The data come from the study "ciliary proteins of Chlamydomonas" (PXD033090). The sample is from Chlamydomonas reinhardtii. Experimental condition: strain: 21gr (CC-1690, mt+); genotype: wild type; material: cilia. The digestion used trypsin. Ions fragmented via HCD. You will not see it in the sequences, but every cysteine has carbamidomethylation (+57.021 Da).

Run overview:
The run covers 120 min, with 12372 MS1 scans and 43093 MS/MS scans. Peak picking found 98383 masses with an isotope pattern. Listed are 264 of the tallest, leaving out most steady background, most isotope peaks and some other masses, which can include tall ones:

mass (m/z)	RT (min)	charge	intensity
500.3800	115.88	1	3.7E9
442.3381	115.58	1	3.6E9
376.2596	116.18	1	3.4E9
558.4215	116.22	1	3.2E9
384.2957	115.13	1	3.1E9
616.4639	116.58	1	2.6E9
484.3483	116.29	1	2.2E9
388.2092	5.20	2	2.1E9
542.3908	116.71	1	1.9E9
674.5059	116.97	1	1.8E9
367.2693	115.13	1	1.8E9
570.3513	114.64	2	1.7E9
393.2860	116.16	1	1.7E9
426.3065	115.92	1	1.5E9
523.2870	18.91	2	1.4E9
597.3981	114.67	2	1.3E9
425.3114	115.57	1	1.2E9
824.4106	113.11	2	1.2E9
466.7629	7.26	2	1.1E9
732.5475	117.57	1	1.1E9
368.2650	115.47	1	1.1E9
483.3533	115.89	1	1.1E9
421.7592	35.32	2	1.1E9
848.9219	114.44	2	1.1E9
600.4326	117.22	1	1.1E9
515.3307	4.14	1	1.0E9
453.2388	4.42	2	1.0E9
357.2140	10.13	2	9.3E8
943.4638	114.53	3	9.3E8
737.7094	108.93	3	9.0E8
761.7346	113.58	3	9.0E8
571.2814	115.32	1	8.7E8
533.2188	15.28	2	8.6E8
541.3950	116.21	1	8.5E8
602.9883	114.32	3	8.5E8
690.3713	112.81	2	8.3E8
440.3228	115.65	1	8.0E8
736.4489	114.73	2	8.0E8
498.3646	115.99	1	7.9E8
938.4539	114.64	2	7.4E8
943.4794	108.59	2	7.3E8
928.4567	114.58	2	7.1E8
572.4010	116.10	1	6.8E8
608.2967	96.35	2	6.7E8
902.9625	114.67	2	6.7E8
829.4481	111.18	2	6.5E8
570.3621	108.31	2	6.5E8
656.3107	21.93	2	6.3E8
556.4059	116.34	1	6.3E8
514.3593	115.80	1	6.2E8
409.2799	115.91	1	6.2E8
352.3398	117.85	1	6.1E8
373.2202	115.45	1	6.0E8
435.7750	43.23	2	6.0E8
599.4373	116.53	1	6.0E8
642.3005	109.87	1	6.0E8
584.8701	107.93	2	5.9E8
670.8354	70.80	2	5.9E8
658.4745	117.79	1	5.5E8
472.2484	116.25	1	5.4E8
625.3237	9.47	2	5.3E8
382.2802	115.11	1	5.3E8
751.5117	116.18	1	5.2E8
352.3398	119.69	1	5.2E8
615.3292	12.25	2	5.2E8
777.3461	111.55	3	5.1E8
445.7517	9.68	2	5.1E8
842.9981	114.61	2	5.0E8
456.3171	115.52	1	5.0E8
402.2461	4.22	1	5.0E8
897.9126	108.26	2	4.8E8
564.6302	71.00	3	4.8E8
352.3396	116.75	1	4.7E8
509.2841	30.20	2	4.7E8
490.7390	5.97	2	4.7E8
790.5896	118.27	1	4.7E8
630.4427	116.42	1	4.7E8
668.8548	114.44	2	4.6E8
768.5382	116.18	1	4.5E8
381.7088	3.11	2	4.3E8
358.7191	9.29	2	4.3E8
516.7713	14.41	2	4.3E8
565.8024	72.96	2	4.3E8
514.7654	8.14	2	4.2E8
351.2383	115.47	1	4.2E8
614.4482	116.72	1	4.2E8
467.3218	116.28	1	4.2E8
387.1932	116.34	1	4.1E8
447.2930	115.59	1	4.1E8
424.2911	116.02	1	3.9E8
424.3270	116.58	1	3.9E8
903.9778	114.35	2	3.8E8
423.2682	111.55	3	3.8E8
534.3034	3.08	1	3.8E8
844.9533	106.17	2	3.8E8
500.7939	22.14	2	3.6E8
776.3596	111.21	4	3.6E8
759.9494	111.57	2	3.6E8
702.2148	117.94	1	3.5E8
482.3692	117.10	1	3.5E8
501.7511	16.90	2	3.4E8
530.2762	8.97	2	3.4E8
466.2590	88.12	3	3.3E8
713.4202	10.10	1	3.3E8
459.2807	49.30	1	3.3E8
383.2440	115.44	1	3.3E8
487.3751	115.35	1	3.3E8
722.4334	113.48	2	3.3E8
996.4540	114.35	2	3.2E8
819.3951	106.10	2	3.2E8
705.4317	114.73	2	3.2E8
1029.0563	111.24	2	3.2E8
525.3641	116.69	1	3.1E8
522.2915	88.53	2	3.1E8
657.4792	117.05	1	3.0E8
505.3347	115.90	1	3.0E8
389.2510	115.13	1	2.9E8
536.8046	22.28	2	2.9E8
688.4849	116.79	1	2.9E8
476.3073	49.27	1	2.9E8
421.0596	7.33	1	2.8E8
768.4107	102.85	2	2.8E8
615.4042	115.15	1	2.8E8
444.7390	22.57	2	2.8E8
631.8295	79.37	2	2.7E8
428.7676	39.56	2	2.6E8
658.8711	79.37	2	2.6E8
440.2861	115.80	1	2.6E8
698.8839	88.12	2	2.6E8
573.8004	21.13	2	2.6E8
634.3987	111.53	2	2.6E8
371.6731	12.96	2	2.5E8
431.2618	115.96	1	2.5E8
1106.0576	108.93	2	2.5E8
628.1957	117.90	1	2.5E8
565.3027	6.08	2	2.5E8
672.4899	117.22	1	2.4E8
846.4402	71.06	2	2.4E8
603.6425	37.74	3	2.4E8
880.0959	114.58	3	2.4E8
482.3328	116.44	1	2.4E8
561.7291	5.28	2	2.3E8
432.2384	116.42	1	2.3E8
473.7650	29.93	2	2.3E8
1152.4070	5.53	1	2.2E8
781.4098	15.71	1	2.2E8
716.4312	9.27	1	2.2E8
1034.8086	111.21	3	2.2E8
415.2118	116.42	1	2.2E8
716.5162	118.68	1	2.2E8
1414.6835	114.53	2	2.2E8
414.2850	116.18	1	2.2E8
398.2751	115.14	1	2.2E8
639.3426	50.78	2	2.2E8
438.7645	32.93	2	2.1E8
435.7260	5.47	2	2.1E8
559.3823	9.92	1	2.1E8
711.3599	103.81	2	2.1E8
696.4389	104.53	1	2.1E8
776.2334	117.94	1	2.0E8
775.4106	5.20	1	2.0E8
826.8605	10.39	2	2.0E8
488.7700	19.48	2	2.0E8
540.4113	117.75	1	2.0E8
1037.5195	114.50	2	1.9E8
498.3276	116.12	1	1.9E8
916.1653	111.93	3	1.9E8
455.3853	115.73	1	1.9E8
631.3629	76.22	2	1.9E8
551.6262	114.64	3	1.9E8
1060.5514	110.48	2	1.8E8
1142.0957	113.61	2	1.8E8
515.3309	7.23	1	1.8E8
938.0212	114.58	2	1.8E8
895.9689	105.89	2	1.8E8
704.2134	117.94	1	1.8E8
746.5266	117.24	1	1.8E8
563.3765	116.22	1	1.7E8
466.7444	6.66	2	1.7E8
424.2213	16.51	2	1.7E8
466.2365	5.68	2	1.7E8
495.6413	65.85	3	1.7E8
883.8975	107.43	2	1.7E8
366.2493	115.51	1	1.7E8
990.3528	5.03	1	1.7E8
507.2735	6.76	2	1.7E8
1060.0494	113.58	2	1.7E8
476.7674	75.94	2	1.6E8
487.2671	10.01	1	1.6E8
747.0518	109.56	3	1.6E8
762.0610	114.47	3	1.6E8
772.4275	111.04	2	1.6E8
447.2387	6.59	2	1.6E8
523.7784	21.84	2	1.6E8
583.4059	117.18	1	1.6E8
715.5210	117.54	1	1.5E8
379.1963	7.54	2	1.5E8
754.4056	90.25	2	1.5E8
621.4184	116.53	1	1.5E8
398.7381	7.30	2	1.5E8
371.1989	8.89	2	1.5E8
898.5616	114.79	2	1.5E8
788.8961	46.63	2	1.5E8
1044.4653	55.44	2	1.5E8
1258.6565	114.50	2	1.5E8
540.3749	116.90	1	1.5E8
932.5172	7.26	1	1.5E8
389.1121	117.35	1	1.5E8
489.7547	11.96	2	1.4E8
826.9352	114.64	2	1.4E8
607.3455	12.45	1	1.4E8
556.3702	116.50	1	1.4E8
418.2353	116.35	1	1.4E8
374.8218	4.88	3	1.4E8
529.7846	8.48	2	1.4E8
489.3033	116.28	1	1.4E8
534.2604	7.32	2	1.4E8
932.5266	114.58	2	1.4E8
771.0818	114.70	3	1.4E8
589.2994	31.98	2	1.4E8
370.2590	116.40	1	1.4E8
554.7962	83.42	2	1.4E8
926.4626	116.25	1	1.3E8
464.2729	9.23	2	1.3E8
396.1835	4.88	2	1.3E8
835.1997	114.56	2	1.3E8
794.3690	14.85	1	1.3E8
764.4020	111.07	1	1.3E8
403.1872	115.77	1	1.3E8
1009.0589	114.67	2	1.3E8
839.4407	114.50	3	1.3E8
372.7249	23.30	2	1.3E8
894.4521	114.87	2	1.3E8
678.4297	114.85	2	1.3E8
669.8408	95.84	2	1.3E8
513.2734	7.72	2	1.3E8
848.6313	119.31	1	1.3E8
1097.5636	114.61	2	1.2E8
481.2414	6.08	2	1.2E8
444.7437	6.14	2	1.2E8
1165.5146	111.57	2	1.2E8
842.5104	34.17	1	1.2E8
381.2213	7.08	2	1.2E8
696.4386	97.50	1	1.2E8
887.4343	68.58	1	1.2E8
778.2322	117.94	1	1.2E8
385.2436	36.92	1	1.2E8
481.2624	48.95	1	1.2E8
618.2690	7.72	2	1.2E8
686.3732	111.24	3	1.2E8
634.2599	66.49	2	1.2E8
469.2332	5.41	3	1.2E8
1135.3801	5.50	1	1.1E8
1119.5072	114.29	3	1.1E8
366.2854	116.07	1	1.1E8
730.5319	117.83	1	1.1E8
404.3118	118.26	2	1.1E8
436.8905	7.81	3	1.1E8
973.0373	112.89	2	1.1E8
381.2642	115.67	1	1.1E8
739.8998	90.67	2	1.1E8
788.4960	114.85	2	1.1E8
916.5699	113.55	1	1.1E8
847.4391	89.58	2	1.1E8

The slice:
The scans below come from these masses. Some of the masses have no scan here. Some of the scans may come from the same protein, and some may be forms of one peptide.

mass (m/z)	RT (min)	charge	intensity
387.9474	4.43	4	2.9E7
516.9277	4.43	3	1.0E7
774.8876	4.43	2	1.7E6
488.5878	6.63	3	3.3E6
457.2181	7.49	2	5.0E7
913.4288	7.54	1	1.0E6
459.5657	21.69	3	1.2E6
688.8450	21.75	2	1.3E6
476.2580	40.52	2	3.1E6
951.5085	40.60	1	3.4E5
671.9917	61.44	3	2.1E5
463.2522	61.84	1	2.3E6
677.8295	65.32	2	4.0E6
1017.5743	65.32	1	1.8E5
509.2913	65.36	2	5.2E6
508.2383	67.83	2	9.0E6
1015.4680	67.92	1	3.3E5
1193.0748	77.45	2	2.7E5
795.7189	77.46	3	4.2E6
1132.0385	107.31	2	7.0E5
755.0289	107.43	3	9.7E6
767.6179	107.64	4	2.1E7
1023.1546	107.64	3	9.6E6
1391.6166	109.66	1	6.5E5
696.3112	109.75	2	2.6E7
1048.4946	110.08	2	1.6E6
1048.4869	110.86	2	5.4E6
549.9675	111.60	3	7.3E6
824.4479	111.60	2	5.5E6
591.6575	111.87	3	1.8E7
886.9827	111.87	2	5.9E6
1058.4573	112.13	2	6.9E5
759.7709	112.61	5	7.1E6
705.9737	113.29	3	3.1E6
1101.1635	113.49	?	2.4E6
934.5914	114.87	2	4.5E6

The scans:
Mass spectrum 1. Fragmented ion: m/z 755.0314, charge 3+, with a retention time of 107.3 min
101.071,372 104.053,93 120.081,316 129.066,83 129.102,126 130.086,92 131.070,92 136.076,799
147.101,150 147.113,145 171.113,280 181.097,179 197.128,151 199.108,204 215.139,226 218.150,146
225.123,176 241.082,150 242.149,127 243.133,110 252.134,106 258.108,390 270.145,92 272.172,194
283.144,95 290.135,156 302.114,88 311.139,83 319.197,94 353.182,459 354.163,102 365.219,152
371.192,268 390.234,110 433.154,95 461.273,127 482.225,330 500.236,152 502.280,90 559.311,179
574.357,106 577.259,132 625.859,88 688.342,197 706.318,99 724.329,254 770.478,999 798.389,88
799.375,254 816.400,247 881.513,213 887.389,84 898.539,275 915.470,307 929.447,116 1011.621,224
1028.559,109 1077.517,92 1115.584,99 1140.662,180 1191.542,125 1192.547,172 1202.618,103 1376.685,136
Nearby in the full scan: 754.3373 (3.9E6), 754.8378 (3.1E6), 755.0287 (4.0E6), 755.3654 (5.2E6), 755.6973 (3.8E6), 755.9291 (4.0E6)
Annotated peaks:
101.071  imm. Q
120.081  imm. F
129.066  int AG
129.102  y1-H2O+
130.086  y1-NH3+
136.076  imm. Y
147.113  y1+
171.113  a2+
181.097  b2-H2O+
199.108  b2+
218.150  y2+
242.149  a3+
252.134  b3-H2O+
258.108  int QE
270.145  b3+
283.144  int YF-CO
311.139  int YF
365.219  y3+
502.280  y4+
577.259  b6+
688.342  y6+
706.318  b7-H2O+
724.329  b7+
798.389  y7-H2O+
799.375  y7-NH3+
816.400  y7+
887.389  b8+
915.470  y8+
1028.559  y9+
1115.584  y10+
1202.618  y11+
1376.685  y13+
Peptide call: PTAGSYFYSSSSLVQEGHFAK (0.99)

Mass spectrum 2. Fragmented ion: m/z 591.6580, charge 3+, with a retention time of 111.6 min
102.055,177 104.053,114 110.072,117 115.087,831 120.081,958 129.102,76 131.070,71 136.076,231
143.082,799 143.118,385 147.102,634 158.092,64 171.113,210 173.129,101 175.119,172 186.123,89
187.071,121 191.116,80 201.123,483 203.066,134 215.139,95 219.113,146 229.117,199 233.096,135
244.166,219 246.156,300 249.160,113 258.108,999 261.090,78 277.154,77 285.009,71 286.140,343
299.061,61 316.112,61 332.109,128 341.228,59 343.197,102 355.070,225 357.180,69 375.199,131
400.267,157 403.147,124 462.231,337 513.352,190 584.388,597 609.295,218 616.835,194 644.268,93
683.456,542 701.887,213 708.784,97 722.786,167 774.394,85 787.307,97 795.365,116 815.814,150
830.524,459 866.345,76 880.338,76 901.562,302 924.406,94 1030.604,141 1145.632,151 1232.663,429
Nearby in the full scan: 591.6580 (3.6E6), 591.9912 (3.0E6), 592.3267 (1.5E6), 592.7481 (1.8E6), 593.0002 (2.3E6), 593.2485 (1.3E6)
Annotated peaks:
102.055  imm. E
115.087  a2+
120.081  imm. F
129.102  y1-H2O+
143.082  b2+
143.118  int LG-CO
171.113  int LG
173.129  int IS-CO
187.071  int AD
191.116  int AF-CO
201.123  int IS
203.066  int SD
219.113  int AF
229.117  int DL
244.166  y2+
258.108  b3+
286.140  int DLG
316.112  int DEA
332.109  int SDE
341.228  int ALR
400.267  y3+
403.147  int SDEA
513.352  y4+
584.388  y5+
616.835  y11++
683.456  y6+
701.887  y13++
830.524  y7+
901.562  y8+
1030.604  y9+
1145.632  y10+
1232.663  y11+
Peptide call: AADLGISDEAFVALRPK (0.99)

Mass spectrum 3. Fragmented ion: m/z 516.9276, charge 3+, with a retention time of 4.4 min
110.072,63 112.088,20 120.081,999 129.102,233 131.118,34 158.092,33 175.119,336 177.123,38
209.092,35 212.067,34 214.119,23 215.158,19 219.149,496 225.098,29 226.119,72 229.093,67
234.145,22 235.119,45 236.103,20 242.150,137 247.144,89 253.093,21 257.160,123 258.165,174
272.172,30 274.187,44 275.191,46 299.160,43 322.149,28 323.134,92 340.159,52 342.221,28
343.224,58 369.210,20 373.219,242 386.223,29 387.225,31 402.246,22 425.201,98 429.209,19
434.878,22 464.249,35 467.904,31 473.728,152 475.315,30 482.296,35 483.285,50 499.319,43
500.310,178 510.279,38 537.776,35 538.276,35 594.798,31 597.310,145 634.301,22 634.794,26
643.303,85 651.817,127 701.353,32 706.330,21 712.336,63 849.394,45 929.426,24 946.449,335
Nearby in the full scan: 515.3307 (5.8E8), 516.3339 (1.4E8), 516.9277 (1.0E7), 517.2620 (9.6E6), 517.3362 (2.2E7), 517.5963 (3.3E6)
Annotated peaks:
110.072  imm. H
112.088  imm. R-NH3
120.081  imm. F
158.092  y1-NH3+
175.119  y1+
214.119  int VN
219.149  a2+
225.098  int SH
229.093  int NN
235.119  int PH
247.144  b2+
253.093  int HD
299.160  y5++
322.149  int SHP
373.219  y3+
425.201  y7++
434.878  y11+++
467.904  y12+++
473.728  y8++
510.279  y4+
537.776  y9++
538.276  y9++ M+1
594.798  y10++
597.310  y5+
643.303  y11-NH3++
651.817  y11++
701.353  y12++
712.336  y6+
849.394  y7+
929.426  y8-NH3+
946.449  y8+
Peptide call: FVNNKPHDSHPTR (0.99)

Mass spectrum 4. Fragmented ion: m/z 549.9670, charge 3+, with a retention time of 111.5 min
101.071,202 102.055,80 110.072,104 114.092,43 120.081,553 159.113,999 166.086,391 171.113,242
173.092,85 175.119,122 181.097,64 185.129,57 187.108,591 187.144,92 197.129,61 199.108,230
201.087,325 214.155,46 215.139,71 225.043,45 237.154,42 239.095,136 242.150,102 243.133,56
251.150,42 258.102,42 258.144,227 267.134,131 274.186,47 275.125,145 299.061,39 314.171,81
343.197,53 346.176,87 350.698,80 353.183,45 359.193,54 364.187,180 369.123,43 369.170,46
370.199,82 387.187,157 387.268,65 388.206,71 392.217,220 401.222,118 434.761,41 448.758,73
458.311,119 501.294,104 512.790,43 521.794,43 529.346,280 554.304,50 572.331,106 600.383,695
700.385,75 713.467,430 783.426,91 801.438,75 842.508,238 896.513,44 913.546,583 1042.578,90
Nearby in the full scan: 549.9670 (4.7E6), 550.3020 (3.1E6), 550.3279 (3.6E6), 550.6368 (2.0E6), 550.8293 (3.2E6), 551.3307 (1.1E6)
Annotated peaks:
101.071  imm. Q
102.055  imm. E
110.072  imm. H
120.081  imm. F
166.086  y1+
251.150  b4++
267.134  y2+
275.125  b2+
343.197  int QTL
346.176  y3-H2O+
350.698  b6++
364.187  y3+
370.199  b3-H2O+
388.206  b3+
392.217  b7-H2O++
401.222  b7++
448.758  b8-H2O++
501.294  b4+
512.790  b9-H2O++
521.794  b9++
572.331  b5+
700.385  b6+
783.426  b7-H2O+
801.438  b7+
896.513  b8-H2O+
1042.578  b9+
Peptide call: HHLLAQTLQIEPTF (0.99)
Likely interfering peptide: SVAEIAAALVR/2 at m/z 550.33, with y1+ 175.119, b2+ 187.108, b3+ 258.144, y2+ 274.186, b4+ 387.187, y4+ 458.311, y5+ 529.346, y6+ 600.383, y7+ 713.467, y8+ 842.508, y9+ 913.546

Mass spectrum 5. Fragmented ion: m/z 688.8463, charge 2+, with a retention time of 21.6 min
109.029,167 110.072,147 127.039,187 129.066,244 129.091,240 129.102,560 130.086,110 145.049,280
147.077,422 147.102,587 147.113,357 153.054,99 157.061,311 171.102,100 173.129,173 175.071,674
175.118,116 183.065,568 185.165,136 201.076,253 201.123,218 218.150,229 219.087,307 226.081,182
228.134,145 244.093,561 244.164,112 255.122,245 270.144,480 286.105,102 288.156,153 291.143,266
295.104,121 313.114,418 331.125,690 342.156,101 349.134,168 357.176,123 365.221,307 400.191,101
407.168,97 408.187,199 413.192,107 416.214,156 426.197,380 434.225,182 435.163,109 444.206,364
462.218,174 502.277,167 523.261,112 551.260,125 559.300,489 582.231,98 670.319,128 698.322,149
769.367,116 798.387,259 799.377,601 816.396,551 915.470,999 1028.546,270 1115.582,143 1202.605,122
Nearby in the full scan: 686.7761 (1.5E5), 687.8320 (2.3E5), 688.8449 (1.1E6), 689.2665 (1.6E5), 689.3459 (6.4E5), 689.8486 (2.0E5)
Compared with scan 1, this peptide measures about 886.39 Da lighter. Shared peaks include scan 1's y2+, y3+, y4+, y7+, y8+, y9+, y10+ and y11+.
Annotated peaks:
110.072  imm. H
129.102  y1-H2O+
130.086  y1-NH3+
147.077  a2+
147.113  y1+
157.061  b2-H2O+
175.071  b2+
201.123  y2-NH3+
218.150  y2+
228.134  int VQ
244.093  b3-H2O+
270.144  int SSL-H2O
288.156  int SSL
331.125  b4-H2O+
342.156  int GHF
349.134  b4+
357.176  int VQE
365.221  y3+
400.191  y7-NH3++
413.192  int GHFA
434.225  a5+
444.206  b5-H2O+
462.218  b5+
502.277  y4+
559.300  y5+
798.387  y7-H2O+
799.377  y7-NH3+
816.396  y7+
915.470  y8+
1028.546  y9+
1115.582  y10+
1202.605  y11+
Peptide call: SSSSLVQEGHFAK (0.99)

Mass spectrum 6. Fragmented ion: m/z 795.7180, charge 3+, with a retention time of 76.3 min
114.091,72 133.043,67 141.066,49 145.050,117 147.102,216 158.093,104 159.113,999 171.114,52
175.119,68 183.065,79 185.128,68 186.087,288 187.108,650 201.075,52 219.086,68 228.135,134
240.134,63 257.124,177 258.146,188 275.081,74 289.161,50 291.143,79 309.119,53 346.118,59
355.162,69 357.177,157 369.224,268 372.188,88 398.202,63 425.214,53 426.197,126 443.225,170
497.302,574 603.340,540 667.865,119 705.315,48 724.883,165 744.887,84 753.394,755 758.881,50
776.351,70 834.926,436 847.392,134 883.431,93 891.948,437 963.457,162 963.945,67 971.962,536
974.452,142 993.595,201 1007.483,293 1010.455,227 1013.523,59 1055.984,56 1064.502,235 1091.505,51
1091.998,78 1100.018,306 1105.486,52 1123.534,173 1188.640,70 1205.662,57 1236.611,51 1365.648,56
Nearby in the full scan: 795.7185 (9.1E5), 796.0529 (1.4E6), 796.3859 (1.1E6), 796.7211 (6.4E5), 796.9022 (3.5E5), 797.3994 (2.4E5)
Annotated peaks:
133.043  imm. C(cam)
158.093  y1-NH3+
159.113  a2+
171.114  int VA
175.119  y1+
186.087  int AN
187.108  b2+
228.135  int QV
240.134  b3-H2O+
257.124  int ANA
258.146  b3+
275.081  int CN
346.118  int NAC
355.162  b4-NH3+
369.224  y3+
372.188  b4+
425.214  b5-H2O+
426.197  b5-NH3+
443.225  b5+
497.302  y9++
603.340  y11++
667.865  y12++
724.883  y13++
744.887  y14-NH3++
753.394  y14++
834.926  y15++
883.431  y16-NH3++
891.948  y16++
963.457  y17-NH3++
971.962  y17++
993.595  y9+
1007.483  y18++
1055.984  y19-NH3++
1064.502  y19++
1091.505  y20-NH3++
1091.998  y20-NH3++ M+1
1100.018  y20++
1188.640  y11-NH3+
Peptide call: SVANACNYGNEPDAGQVLRPPR (0.99)

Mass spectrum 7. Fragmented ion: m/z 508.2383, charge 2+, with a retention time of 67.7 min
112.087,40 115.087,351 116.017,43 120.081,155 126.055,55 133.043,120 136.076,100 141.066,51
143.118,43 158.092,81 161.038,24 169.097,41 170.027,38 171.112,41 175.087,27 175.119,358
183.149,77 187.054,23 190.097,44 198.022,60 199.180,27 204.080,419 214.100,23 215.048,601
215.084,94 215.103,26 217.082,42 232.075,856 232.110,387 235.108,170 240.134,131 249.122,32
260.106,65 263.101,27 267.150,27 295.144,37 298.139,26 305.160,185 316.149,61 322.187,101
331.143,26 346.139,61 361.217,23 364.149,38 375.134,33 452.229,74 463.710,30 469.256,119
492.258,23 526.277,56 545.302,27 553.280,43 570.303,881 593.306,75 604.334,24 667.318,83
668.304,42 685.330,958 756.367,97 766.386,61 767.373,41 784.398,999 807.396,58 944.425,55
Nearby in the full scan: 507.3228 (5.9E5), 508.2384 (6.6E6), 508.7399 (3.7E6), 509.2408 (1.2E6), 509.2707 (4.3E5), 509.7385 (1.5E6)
Annotated peaks:
112.087  imm. R-NH3
120.081  imm. F
133.043  imm. C(cam)
158.092  y1-NH3+
175.119  y1+
204.080  a2+
215.103  int VD
217.082  int DT
232.075  b2+
232.110  int CV-CO
249.122  int TF
260.106  int CV
267.150  int FF-CO
295.144  int FF
298.139  int VDT-H2O
305.160  y2-NH3+
316.149  int VDT
322.187  y2+
331.143  b3+
346.139  int DTF-H2O
364.149  int DTF
375.134  int CVD
452.229  y3-NH3+
463.710  y7-H2O++
469.256  y3+
553.280  y4-NH3+
570.303  y4+
667.318  y5-H2O+
668.304  y5-NH3+
685.330  y5+
766.386  y6-H2O+
767.373  y6-NH3+
784.398  y6+
944.425  y7+
Peptide call: ACVDTFFR (0.99)

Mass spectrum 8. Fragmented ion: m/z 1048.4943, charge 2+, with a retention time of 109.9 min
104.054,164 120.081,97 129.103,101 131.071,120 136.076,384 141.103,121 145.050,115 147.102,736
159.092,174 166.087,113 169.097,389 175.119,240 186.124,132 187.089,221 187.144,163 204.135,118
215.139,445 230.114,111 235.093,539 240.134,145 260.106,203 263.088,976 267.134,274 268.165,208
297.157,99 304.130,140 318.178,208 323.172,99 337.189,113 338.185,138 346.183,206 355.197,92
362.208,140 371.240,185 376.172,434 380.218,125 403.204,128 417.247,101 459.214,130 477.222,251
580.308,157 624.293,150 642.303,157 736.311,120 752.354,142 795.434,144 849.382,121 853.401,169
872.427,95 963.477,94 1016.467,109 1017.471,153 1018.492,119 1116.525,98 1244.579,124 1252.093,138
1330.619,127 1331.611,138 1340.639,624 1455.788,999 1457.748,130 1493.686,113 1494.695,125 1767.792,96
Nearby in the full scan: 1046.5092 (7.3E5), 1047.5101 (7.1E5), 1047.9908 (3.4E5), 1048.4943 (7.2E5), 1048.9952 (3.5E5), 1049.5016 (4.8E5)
Annotated peaks:
129.103  y1-H2O+
136.076  imm. Y
159.092  imm. W
186.124  y2-H2O+
204.135  y2+
304.130  b3-H2O+
318.178  y3+
417.247  y4+
580.308  y5+
752.354  y7+
853.401  y8+
1016.467  y9+
1017.471  y9+ M+1
1330.619  y13+
1331.611  y13+ M+1
Peptide call: GTYTWGVSGAVYTGDYVNGK via the M+1 peak (0.90)

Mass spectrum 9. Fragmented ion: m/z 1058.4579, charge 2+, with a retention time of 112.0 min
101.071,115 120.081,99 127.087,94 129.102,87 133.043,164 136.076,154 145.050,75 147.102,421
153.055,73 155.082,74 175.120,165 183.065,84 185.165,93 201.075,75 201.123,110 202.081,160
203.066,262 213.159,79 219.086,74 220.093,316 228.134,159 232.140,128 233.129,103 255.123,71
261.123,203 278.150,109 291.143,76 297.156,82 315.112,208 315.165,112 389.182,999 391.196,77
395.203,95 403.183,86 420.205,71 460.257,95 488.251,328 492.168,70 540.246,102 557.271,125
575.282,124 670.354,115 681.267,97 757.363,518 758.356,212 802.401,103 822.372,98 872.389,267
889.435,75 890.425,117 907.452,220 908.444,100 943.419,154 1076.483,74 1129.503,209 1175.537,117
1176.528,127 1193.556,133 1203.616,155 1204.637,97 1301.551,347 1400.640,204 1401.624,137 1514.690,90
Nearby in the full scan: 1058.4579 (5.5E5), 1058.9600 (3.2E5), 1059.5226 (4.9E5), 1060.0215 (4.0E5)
Annotated peaks:
101.071  imm. Q
120.081  imm. F
127.087  a2+
133.043  imm. C(cam)
136.076  imm. Y
155.082  b2+
175.120  y1+
232.140  y2+
315.112  b3+
395.203  y3+
757.363  y7+
872.389  b8+
943.419  y9+
1129.503  y10+
1301.551  y12+
1400.640  y13+
Peptide call: GPCCQLVGDWADGGFTYGR (0.99)

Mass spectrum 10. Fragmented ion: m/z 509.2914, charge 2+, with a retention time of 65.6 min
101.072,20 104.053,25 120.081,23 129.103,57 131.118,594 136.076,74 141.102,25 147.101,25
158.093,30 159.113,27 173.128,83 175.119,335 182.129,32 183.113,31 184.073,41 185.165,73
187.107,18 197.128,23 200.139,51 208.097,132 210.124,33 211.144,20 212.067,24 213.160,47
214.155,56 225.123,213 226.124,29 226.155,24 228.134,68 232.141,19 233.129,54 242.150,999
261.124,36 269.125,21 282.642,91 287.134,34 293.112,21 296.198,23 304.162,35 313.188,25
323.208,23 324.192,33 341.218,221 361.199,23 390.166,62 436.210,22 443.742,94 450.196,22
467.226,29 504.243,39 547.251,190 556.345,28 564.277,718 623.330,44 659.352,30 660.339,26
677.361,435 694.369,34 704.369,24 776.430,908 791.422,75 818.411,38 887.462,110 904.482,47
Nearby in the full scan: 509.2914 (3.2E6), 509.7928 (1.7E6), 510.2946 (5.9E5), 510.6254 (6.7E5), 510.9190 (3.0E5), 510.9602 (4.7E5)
Annotated peaks:
101.072  imm. Q
136.076  imm. Y
158.093  y1-NH3+
175.119  y1+
185.165  int VL-CO
200.139  int QV-CO
211.144  int LP
213.160  int VL
214.155  a2+
225.123  b2-NH3+
228.134  int QV
233.129  int PY-CO
242.150  b2+
261.124  int PY
282.642  y4++
287.134  y2-NH3+
293.112  int YE
304.162  y2+
323.208  b3-H2O+
324.192  b3-NH3+
341.218  b3+
390.166  int PYE
443.742  y7-H2O++
450.196  y3-NH3+
467.226  y3+
547.251  y4-NH3+
564.277  y4+
659.352  y5-H2O+
660.339  y5-NH3+
677.361  y5+
776.430  y6+
887.462  y7-NH3+
904.482  y7+
Peptide call: LQVLPYER (0.99)

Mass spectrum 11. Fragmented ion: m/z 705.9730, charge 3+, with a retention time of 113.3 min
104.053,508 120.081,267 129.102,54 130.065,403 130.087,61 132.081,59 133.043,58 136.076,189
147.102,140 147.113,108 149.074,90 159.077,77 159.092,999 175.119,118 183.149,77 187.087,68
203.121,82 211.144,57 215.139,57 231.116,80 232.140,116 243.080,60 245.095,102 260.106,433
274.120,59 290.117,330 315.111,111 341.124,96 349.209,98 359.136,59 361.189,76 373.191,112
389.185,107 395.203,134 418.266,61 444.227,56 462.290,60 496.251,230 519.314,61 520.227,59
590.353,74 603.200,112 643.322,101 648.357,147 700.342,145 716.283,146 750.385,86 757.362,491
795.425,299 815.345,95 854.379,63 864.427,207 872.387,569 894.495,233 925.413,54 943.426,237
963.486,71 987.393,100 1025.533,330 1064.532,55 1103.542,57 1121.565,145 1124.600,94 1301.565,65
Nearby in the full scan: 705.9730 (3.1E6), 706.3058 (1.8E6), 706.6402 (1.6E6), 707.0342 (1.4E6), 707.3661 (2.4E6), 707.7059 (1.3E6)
Same neutral mass as scan 9, in a different charge state. The peaks in common include scan 9's b3+, y1+, y2+, y3+, y7+, y9+ and y12+.
Annotated peaks:
120.081  imm. F
133.043  imm. C(cam)
136.076  imm. Y
159.092  imm. W
175.119  y1+
232.140  y2+
315.111  b3+
359.136  int GDW
395.203  y3+
496.251  y4+
603.200  b5+
643.322  y5+
700.342  y6+
716.283  b6+
757.362  y7+
815.345  b7+
925.413  y9-H2O+
943.426  y9+
987.393  b9+
1301.565  y12+
Peptide call: GPCCQLVGDWADGGFTYGR (0.99)

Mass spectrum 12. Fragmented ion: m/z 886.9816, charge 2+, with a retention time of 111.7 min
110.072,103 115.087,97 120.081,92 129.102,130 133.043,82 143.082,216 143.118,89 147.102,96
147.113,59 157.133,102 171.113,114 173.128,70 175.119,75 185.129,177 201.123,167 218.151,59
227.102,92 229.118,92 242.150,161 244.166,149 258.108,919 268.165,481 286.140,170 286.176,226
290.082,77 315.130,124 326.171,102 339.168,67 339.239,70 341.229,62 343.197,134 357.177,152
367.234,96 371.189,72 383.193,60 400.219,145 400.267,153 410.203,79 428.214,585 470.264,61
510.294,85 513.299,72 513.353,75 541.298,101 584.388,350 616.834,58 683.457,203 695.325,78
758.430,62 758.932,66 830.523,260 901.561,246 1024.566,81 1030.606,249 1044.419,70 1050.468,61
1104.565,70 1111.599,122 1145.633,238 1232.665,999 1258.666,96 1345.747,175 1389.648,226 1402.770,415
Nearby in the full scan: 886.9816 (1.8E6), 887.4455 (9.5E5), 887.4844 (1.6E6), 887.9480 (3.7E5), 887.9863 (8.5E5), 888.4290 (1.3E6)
The same neutral mass as scan 2, in a different charge state and at about the same time. The peaks in common include that scan's y5+, y6+, y7+, y8+, y9+, y10+, y11+ and y11++.
Annotated peaks:
115.087  a2+
120.081  imm. F
129.102  y1-H2O+
143.082  b2+
143.118  int LG-CO
147.113  y1+
157.133  int AL-CO
171.113  int LG
173.128  int IS-CO
185.129  int AL
201.123  int IS
229.118  int DL
244.166  y2+
258.108  b3+
286.140  int DLG
341.229  int ALR
343.197  a4+
357.177  int ADLG
371.189  b4+
400.219  a5+
400.267  y3+
410.203  b5-H2O+
428.214  b5+
513.353  y4+
541.298  b6+
584.388  y5+
616.834  y11++
683.457  y6+
758.430  y14++
758.932  y14++ M+1
830.523  y7+
901.561  y8+
1030.606  y9+
1145.633  y10+
1232.665  y11+
1345.747  y12+
1402.770  y13+
Peptide call: AADLGISDEAFVALRPK (0.99)

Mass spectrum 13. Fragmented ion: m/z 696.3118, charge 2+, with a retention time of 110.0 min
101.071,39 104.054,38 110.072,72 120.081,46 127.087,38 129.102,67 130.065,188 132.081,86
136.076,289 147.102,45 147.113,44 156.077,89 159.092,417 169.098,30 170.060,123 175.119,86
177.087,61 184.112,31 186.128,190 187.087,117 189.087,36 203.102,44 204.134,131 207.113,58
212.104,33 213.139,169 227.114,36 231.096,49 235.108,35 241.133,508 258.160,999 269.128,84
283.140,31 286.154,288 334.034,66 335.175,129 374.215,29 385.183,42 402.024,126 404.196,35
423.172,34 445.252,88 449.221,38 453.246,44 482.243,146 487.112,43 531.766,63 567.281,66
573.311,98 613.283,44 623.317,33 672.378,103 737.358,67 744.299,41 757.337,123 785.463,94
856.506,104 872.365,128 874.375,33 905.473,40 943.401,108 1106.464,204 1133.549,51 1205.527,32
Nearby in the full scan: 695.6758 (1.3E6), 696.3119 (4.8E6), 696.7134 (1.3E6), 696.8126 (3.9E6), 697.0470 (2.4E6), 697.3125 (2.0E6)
Annotated peaks:
104.054  imm. M
120.081  imm. F
129.102  y1-H2O+
136.076  imm. Y
147.113  y1+
159.092  imm. W
204.134  y2+
207.113  int YA-CO
235.108  int YA
258.160  a2+
286.154  b2+
335.175  y3+
423.172  int GSMF
449.221  b3+
482.243  y4+
613.283  y5+
757.337  y7+
872.365  y8+
943.401  y9+
1106.464  y10+
1205.527  y11+
Peptide call: WVYADGSMFMGK (0.99)

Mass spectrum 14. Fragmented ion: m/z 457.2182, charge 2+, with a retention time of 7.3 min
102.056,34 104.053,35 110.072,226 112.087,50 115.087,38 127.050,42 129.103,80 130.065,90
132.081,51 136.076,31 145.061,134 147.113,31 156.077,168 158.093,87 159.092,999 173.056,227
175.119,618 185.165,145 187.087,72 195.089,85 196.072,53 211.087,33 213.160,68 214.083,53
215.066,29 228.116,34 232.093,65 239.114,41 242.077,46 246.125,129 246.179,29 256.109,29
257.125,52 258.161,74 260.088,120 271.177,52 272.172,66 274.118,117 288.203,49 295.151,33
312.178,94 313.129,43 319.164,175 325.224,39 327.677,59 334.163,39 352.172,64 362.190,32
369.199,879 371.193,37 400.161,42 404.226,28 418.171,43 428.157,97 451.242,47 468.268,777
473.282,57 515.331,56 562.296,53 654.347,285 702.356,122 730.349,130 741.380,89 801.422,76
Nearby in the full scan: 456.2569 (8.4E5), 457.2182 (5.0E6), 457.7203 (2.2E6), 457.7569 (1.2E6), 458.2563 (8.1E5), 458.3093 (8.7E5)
Annotated peaks:
110.072  imm. H
112.087  imm. R-NH3
145.061  a2+
158.093  y1-NH3+
159.092  imm. W
173.056  b2+
175.119  y1+
195.089  int GH
232.093  a3+
242.077  b3-H2O+
246.125  int SW-CO
256.109  int SW-H2O
260.088  b3+
274.118  int SW
295.151  y2-NH3+
312.178  y2+
319.164  y5-NH3++
327.677  y5++
352.172  y3-NH3+
362.190  y6-H2O++
369.199  y3+
371.193  y6++
428.157  b4-H2O+
451.242  y4-NH3+
468.268  y4+
654.347  y5+
741.380  y6+
Peptide call: DGSWVGHR (0.99)

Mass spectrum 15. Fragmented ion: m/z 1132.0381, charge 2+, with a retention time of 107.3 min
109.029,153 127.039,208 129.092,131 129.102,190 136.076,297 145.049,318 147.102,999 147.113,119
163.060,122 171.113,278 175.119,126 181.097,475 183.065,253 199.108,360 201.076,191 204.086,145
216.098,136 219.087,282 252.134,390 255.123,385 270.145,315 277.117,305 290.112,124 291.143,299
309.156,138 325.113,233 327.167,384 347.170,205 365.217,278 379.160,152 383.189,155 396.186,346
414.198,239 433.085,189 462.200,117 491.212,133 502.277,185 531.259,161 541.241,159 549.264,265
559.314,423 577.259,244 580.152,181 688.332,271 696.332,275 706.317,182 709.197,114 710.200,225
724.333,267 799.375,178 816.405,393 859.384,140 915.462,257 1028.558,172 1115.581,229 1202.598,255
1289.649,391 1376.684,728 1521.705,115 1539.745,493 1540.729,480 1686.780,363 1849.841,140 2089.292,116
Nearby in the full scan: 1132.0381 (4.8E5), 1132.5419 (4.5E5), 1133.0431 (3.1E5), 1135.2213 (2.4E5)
Same neutral mass as scan 1, at another charge and at about the same time. The peaks in common include scan 1's y4+, y6+, y7+, y8+, y9+, y10+, y11+ and y13+.
Annotated peaks:
129.102  y1-H2O+
136.076  imm. Y
147.113  y1+
171.113  a2+
181.097  b2-H2O+
199.108  b2+
216.098  int AGS
252.134  b3-H2O+
270.145  b3+
309.156  b4-H2O+
327.167  b4+
365.217  y3+
379.160  int AGSY
396.186  b5-H2O+
414.198  b5+
502.277  y4+
549.264  a6+
577.259  b6+
688.332  y6+
696.332  a7+
706.317  b7-H2O+
724.333  b7+
799.375  y7-NH3+
816.405  y7+
915.462  y8+
1028.558  y9+
1115.581  y10+
1202.598  y11+
1289.649  y12+
1376.684  y13+
1521.705  y14-H2O+
1539.745  y14+
1849.841  y16+
Peptide call: PTAGSYFYSSSSLVQEGHFAK (0.99)

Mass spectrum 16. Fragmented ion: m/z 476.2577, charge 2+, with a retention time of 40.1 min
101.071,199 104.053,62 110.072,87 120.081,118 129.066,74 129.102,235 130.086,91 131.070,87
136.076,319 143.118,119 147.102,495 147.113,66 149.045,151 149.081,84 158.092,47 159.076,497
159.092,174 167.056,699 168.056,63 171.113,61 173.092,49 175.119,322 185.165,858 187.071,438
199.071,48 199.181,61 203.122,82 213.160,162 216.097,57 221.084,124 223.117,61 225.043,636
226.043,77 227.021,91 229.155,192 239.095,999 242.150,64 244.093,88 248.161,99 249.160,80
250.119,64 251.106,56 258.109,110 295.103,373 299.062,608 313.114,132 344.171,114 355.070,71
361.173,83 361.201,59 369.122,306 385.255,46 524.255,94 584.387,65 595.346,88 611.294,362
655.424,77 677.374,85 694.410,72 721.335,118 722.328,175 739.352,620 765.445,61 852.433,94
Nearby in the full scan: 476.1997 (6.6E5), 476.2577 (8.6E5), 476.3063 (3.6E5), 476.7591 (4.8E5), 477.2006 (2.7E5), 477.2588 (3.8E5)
Annotated peaks:
101.071  imm. Q
136.076  imm. Y
158.092  y1-NH3+
159.092  imm. W
175.119  y1+
185.165  a2+
213.160  b2+
344.171  y2-NH3+
361.173  y5-H2O++
361.201  y2+
524.255  y3+
611.294  y4+
721.335  y5-H2O+
722.328  y5-NH3+
739.352  y5+
852.433  y6+
Peptide call: VIQSYWR (0.99)

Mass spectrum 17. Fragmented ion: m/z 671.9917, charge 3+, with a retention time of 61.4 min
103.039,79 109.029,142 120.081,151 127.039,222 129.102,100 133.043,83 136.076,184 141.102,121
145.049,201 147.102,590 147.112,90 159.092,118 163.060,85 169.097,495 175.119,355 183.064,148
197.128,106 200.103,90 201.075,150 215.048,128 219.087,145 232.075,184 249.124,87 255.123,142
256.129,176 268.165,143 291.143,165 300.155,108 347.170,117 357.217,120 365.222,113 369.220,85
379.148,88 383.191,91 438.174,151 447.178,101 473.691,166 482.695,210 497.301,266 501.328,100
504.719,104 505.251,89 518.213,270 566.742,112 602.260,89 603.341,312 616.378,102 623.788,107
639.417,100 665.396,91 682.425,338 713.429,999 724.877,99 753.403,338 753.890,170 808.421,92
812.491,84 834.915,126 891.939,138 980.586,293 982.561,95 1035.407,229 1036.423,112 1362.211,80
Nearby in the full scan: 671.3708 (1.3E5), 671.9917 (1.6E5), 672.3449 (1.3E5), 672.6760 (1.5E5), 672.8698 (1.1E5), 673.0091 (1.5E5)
Compared with scan 6, this peptide measures about 371.18 Da lighter. The peaks in common include that scan's y1+, y3+, y9++, y11++, y13++, y14++, y15++ and y16++.
Annotated peaks:
133.043  imm. C(cam)
136.076  imm. Y
175.119  y1+
232.075  b2+
369.220  y3+
497.301  y9++
603.341  y11++
724.877  y13++
753.403  y14++
834.915  y15++
891.939  y16++
Peptide call: ACNYGNEPDAGQVLRPPR (0.90)

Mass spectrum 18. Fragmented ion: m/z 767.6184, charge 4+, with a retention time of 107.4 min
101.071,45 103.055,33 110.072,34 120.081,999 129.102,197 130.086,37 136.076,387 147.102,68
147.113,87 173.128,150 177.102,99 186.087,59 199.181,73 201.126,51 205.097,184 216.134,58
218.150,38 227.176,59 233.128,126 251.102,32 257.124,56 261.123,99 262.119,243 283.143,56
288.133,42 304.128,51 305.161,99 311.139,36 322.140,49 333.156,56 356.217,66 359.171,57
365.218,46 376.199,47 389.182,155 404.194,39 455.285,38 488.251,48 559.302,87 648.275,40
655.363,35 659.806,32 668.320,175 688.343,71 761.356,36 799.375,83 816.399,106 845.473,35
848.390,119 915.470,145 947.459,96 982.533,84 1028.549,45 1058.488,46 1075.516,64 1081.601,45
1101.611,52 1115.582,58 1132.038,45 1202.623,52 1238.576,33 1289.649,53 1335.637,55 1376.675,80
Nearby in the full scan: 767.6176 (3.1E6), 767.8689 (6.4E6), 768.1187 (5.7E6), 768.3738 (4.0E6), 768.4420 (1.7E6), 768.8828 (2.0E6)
Against scan 1, the neutral mass is about 804.37 Da heavier. Recurring here: scan 1's y3+, y6+, y7+, y8+, y9+, y10+, y11+ and y13+.
Annotated peaks:
101.071  imm. Q
110.072  imm. H
120.081  imm. F
129.102  y1-H2O+
130.086  y1-NH3+
136.076  imm. Y
147.113  y1+
177.102  a2+
186.087  int GGA
201.126  y2-NH3+
205.097  b2+
216.134  int SK
218.150  y2+
251.102  int SY
257.124  int GGAA
262.119  b3+
283.143  int YF-CO
305.161  a4+
311.139  int YF
333.156  b4+
365.218  y3+
376.199  a5+
404.194  b5+
559.302  y5+
688.343  y6+
799.375  y7-NH3+
816.399  y7+
915.470  y8+
1028.549  y9+
1115.582  y10+
1132.038  y21++
1202.623  y11+
1289.649  y12+
1376.675  y13+
Peptide call: FGGAAADSKPTAGSYFYSSSSLVQEGHFAK (0.99)

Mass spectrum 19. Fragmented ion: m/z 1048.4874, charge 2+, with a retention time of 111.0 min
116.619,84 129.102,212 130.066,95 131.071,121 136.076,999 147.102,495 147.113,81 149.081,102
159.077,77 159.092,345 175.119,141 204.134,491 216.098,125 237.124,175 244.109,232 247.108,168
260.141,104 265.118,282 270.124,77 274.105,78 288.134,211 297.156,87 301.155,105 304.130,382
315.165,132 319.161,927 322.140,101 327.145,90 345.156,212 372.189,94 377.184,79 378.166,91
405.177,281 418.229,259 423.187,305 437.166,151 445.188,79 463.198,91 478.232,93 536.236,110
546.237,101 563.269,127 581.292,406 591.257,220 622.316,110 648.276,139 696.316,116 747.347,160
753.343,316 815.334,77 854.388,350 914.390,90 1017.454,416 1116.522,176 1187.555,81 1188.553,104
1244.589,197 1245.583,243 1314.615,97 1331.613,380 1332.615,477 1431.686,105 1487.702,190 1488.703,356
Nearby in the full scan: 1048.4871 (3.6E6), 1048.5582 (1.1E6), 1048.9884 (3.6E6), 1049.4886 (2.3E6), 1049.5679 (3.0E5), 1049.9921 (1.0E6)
Annotated peaks:
129.102  y1-H2O+
136.076  imm. Y
147.113  y1+
159.077  b2+
159.092  imm. W
204.134  y2+
216.098  int SGA
237.124  int TY-CO
244.109  int WG
247.108  int TY-H2O
260.141  int TW-CO
265.118  int TY
270.124  int TW-H2O
274.105  int TGD
288.134  int TW
304.130  b3-H2O+
315.165  int VSGA
319.161  y3+
322.140  b3+
327.145  int TWG-H2O
345.156  int TWG
378.166  int DYV
405.177  b4-H2O+
418.229  y4+
423.187  b4+
437.166  int YTGD
581.292  y5+
591.257  b5-H2O+
648.276  b6-H2O+
696.316  y6+
747.347  b7-H2O+
753.343  y7+
854.388  y8+
1017.454  y9+
1116.522  y10+
1187.555  y11+
1188.553  y11+ M+1
1244.589  y12+
1245.583  y12+ M+1
1331.613  y13+
1332.615  y13+ M+1
1487.702  y15+
Peptide call: GTYTWGVSGAVYTGDYVN(deam)GK (0.99)

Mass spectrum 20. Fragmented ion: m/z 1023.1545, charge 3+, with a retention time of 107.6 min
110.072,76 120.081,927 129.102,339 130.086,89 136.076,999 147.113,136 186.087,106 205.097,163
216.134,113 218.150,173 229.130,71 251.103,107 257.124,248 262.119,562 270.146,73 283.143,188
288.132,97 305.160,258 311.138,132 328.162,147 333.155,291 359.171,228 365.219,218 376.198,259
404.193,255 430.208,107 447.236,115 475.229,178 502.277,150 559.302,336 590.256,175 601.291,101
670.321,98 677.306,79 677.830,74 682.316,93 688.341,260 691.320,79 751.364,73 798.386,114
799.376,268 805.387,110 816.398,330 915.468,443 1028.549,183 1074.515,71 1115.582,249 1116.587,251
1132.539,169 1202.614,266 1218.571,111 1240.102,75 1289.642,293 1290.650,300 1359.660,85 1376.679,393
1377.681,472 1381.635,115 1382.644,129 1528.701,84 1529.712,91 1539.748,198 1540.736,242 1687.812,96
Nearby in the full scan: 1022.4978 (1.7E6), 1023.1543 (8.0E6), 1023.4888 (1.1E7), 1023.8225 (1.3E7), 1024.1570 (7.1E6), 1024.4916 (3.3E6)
The same neutral mass as scan 18, in a different charge state and at about the same time. Recurring here: that scan's y6+, y7+, y8+, y9+, y10+, y11+, y12+ and y13+.
Annotated peaks:
110.072  imm. H
120.081  imm. F
129.102  y1-H2O+
130.086  y1-NH3+
136.076  imm. Y
147.113  y1+
186.087  int GGA
205.097  b2+
216.134  int SK
218.150  y2+
251.103  int SY
257.124  int GGAA
262.119  b3+
270.146  int PTA
283.143  int YF-CO
305.160  a4+
311.138  int YF
333.155  b4+
365.219  y3+
376.198  a5+
404.193  b5+
447.236  a6+
475.229  b6+
502.277  y4+
559.302  y5+
590.256  b7+
682.316  b15-H2O++
688.341  y6+
691.320  b15++
798.386  y7-H2O+
799.376  y7-NH3+
805.387  b9+
816.398  y7+
915.468  y8+
1028.549  y9+
1074.515  b12+
1115.582  y10+
1116.587  y10+ M+1
1202.614  y11+
1218.571  b14+
1289.642  y12+
1290.650  y12+ M+1
1359.660  y13-NH3+
1376.679  y13+
1377.681  y13+ M+1
1381.635  b15+
1382.644  b15+ M+1
1528.701  b16+
1529.712  b16+ M+1
1539.748  y14+
Peptide call: FGGAAADSKPTAGSYFYSSSSLVQEGHFAK (0.99)

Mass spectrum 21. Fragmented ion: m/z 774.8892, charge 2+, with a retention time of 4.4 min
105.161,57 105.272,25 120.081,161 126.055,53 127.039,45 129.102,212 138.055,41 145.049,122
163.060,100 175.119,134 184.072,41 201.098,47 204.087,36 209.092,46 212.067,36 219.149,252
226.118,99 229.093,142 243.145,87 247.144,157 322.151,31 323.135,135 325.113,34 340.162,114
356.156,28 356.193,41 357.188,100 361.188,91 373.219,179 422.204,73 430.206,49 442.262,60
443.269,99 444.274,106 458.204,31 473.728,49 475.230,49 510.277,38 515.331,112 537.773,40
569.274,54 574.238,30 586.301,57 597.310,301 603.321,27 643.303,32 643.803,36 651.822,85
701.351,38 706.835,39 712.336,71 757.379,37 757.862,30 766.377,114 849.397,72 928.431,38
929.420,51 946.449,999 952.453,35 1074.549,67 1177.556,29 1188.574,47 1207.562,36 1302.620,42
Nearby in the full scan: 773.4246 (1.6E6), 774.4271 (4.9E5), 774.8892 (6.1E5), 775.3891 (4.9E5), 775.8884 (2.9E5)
The same neutral mass as scan 3, at another charge and at about the same time. Shared peaks include scan 3's y5+, y6+, y7+, y8+, y8++, y9++, y11++ and y12++.
Annotated peaks:
120.081  imm. F
175.119  y1+
201.098  int NN-CO
219.149  a2+
229.093  int NN
243.145  int NK
247.144  b2+
322.151  int SHP
356.193  y3-NH3+
357.188  int NNK
361.188  b3+
373.219  y3+
458.204  b4-NH3+
473.728  y8++
475.230  b4+
510.277  y4+
537.773  y9++
574.238  int PHDSH
586.301  b5-NH3+
597.310  y5+
603.321  b5+
643.303  y11-NH3++
643.803  y11-NH3++ M+1
651.822  y11++
701.351  y12++
712.336  y6+
766.377  p-NH3++
849.397  y7+
928.431  y8-H2O+
929.420  y8-NH3+
946.449  y8+
952.453  b8+
1074.549  y9+
1188.574  y10+
1302.620  y11+
Peptide call: FVNNKPHDSHPTR (0.99)

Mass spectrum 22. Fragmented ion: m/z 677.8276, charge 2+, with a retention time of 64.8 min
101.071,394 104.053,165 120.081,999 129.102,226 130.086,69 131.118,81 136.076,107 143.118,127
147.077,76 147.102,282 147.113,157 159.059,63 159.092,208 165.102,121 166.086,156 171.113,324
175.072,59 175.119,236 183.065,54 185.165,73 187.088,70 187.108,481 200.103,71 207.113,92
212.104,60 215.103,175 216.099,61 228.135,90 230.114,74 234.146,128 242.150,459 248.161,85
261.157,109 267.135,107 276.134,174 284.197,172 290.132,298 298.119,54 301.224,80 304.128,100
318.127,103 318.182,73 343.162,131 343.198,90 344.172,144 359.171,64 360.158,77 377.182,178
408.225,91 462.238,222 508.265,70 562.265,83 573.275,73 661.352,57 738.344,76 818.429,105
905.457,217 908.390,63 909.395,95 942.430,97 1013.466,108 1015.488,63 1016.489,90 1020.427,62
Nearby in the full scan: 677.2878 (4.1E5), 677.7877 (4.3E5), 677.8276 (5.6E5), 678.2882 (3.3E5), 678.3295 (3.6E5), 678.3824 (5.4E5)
Annotated peaks:
101.071  imm. Q
120.081  imm. F
129.102  y1-H2O+
130.086  y1-NH3+
147.077  a2+
147.113  y1+
175.072  b2+
248.161  y2+
304.128  b3-H2O+
343.198  y6-H2O++
818.429  y7+
905.457  y8+
1016.489  y9-NH3+
Peptide call: SSFQSDLDQVTK (0.90)
Likely interfering peptide: DVQAGFNTDFNK/2 at m/z 678.32, with b2+ 215.103, y2+ 261.157, b3+ 343.162, y3+ 408.225, y6+ 738.344, y8+ 942.430, y9+ 1013.466

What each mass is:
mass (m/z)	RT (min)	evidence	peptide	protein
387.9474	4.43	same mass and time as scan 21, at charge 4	FVNNKPHDSHPTR	beta-CA2
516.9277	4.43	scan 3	FVNNKPHDSHPTR	beta-CA2
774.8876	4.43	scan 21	FVNNKPHDSHPTR	beta-CA2
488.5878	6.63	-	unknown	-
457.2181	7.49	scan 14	DGSWVGHR	RSP10
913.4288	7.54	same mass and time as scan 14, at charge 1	DGSWVGHR	RSP10
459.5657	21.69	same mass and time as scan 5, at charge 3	SSSSLVQEGHFAK	RSP10
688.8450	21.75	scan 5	SSSSLVQEGHFAK	RSP10
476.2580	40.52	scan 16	VIQSYWR	DRC10
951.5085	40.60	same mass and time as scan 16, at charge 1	VIQSYWR	DRC10
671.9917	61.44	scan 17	ACNYGNEPDAGQVLRPPR	EFHB C-terminal EF-hand domain-containing protein (A0A2K3CNK8)
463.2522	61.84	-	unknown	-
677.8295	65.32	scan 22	SSFQSDLDQVTK	DRC10
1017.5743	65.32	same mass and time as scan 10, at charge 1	LQVLPYER	DRC10
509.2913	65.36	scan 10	LQVLPYER	DRC10
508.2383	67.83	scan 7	ACVDTFFR	EFHB C-terminal EF-hand domain-containing protein (A0A2K3CNK8)
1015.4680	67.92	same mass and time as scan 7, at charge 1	ACVDTFFR	EFHB C-terminal EF-hand domain-containing protein (A0A2K3CNK8)
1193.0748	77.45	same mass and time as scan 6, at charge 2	SVANACNYGNEPDAGQVLRPPR	EFHB C-terminal EF-hand domain-containing protein (A0A2K3CNK8)
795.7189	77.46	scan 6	SVANACNYGNEPDAGQVLRPPR	EFHB C-terminal EF-hand domain-containing protein (A0A2K3CNK8)
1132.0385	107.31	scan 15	PTAGSYFYSSSSLVQEGHFAK	RSP10
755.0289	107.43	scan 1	PTAGSYFYSSSSLVQEGHFAK	RSP10
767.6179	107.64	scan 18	FGGAAADSKPTAGSYFYSSSSLVQEGHFAK	RSP10
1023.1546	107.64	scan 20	FGGAAADSKPTAGSYFYSSSSLVQEGHFAK	RSP10
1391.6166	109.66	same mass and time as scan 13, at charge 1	WVYADGSMFMGK	RSP10
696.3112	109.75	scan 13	WVYADGSMFMGK	RSP10
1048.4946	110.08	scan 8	GTYTWGVSGAVYTGDYVNGK via the M+1 peak	RSP10
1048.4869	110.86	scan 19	GTYTWGVSGAVYTGDYVN(deam)GK	RSP10
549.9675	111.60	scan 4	HHLLAQTLQIEPTF	EFHB C-terminal EF-hand domain-containing protein (A0A2K3CNK8)
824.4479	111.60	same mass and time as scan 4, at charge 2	HHLLAQTLQIEPTF	EFHB C-terminal EF-hand domain-containing protein (A0A2K3CNK8)
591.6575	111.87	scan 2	AADLGISDEAFVALRPK	EFHB C-terminal EF-hand domain-containing protein (A0A2K3CNK8)
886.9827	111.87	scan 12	AADLGISDEAFVALRPK	EFHB C-terminal EF-hand domain-containing protein (A0A2K3CNK8)
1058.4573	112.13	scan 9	GPCCQLVGDWADGGFTYGR	RSP10
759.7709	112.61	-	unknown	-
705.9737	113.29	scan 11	GPCCQLVGDWADGGFTYGR	RSP10
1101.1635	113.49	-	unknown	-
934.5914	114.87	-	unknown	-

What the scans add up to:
- Scans 1, 5, 8, 9, 11, 13, 14, 15, 18, 19 and 20: 7 peptides of Radial spoke protein 10 (RSP10, Q27YU4). These scans cover residues 61-80 and 137-205 of its 216 residues.
- Scans 2, 4, 6, 7, 12 and 17: 5 peptides of EFHB C-terminal EF-hand domain-containing protein (CHLRE_18g749947v5, A0A2K3CNK8). These scans cover residues 331-369, 419-426 and 429-442 of its 442 residues.
- Scans 10, 16 and 22: 3 peptides of Dynein regulatory complex protein 10 (DRC10, A8J0N6). These scans cover residues 88-95, 204-215 and 325-331 of its 356 residues.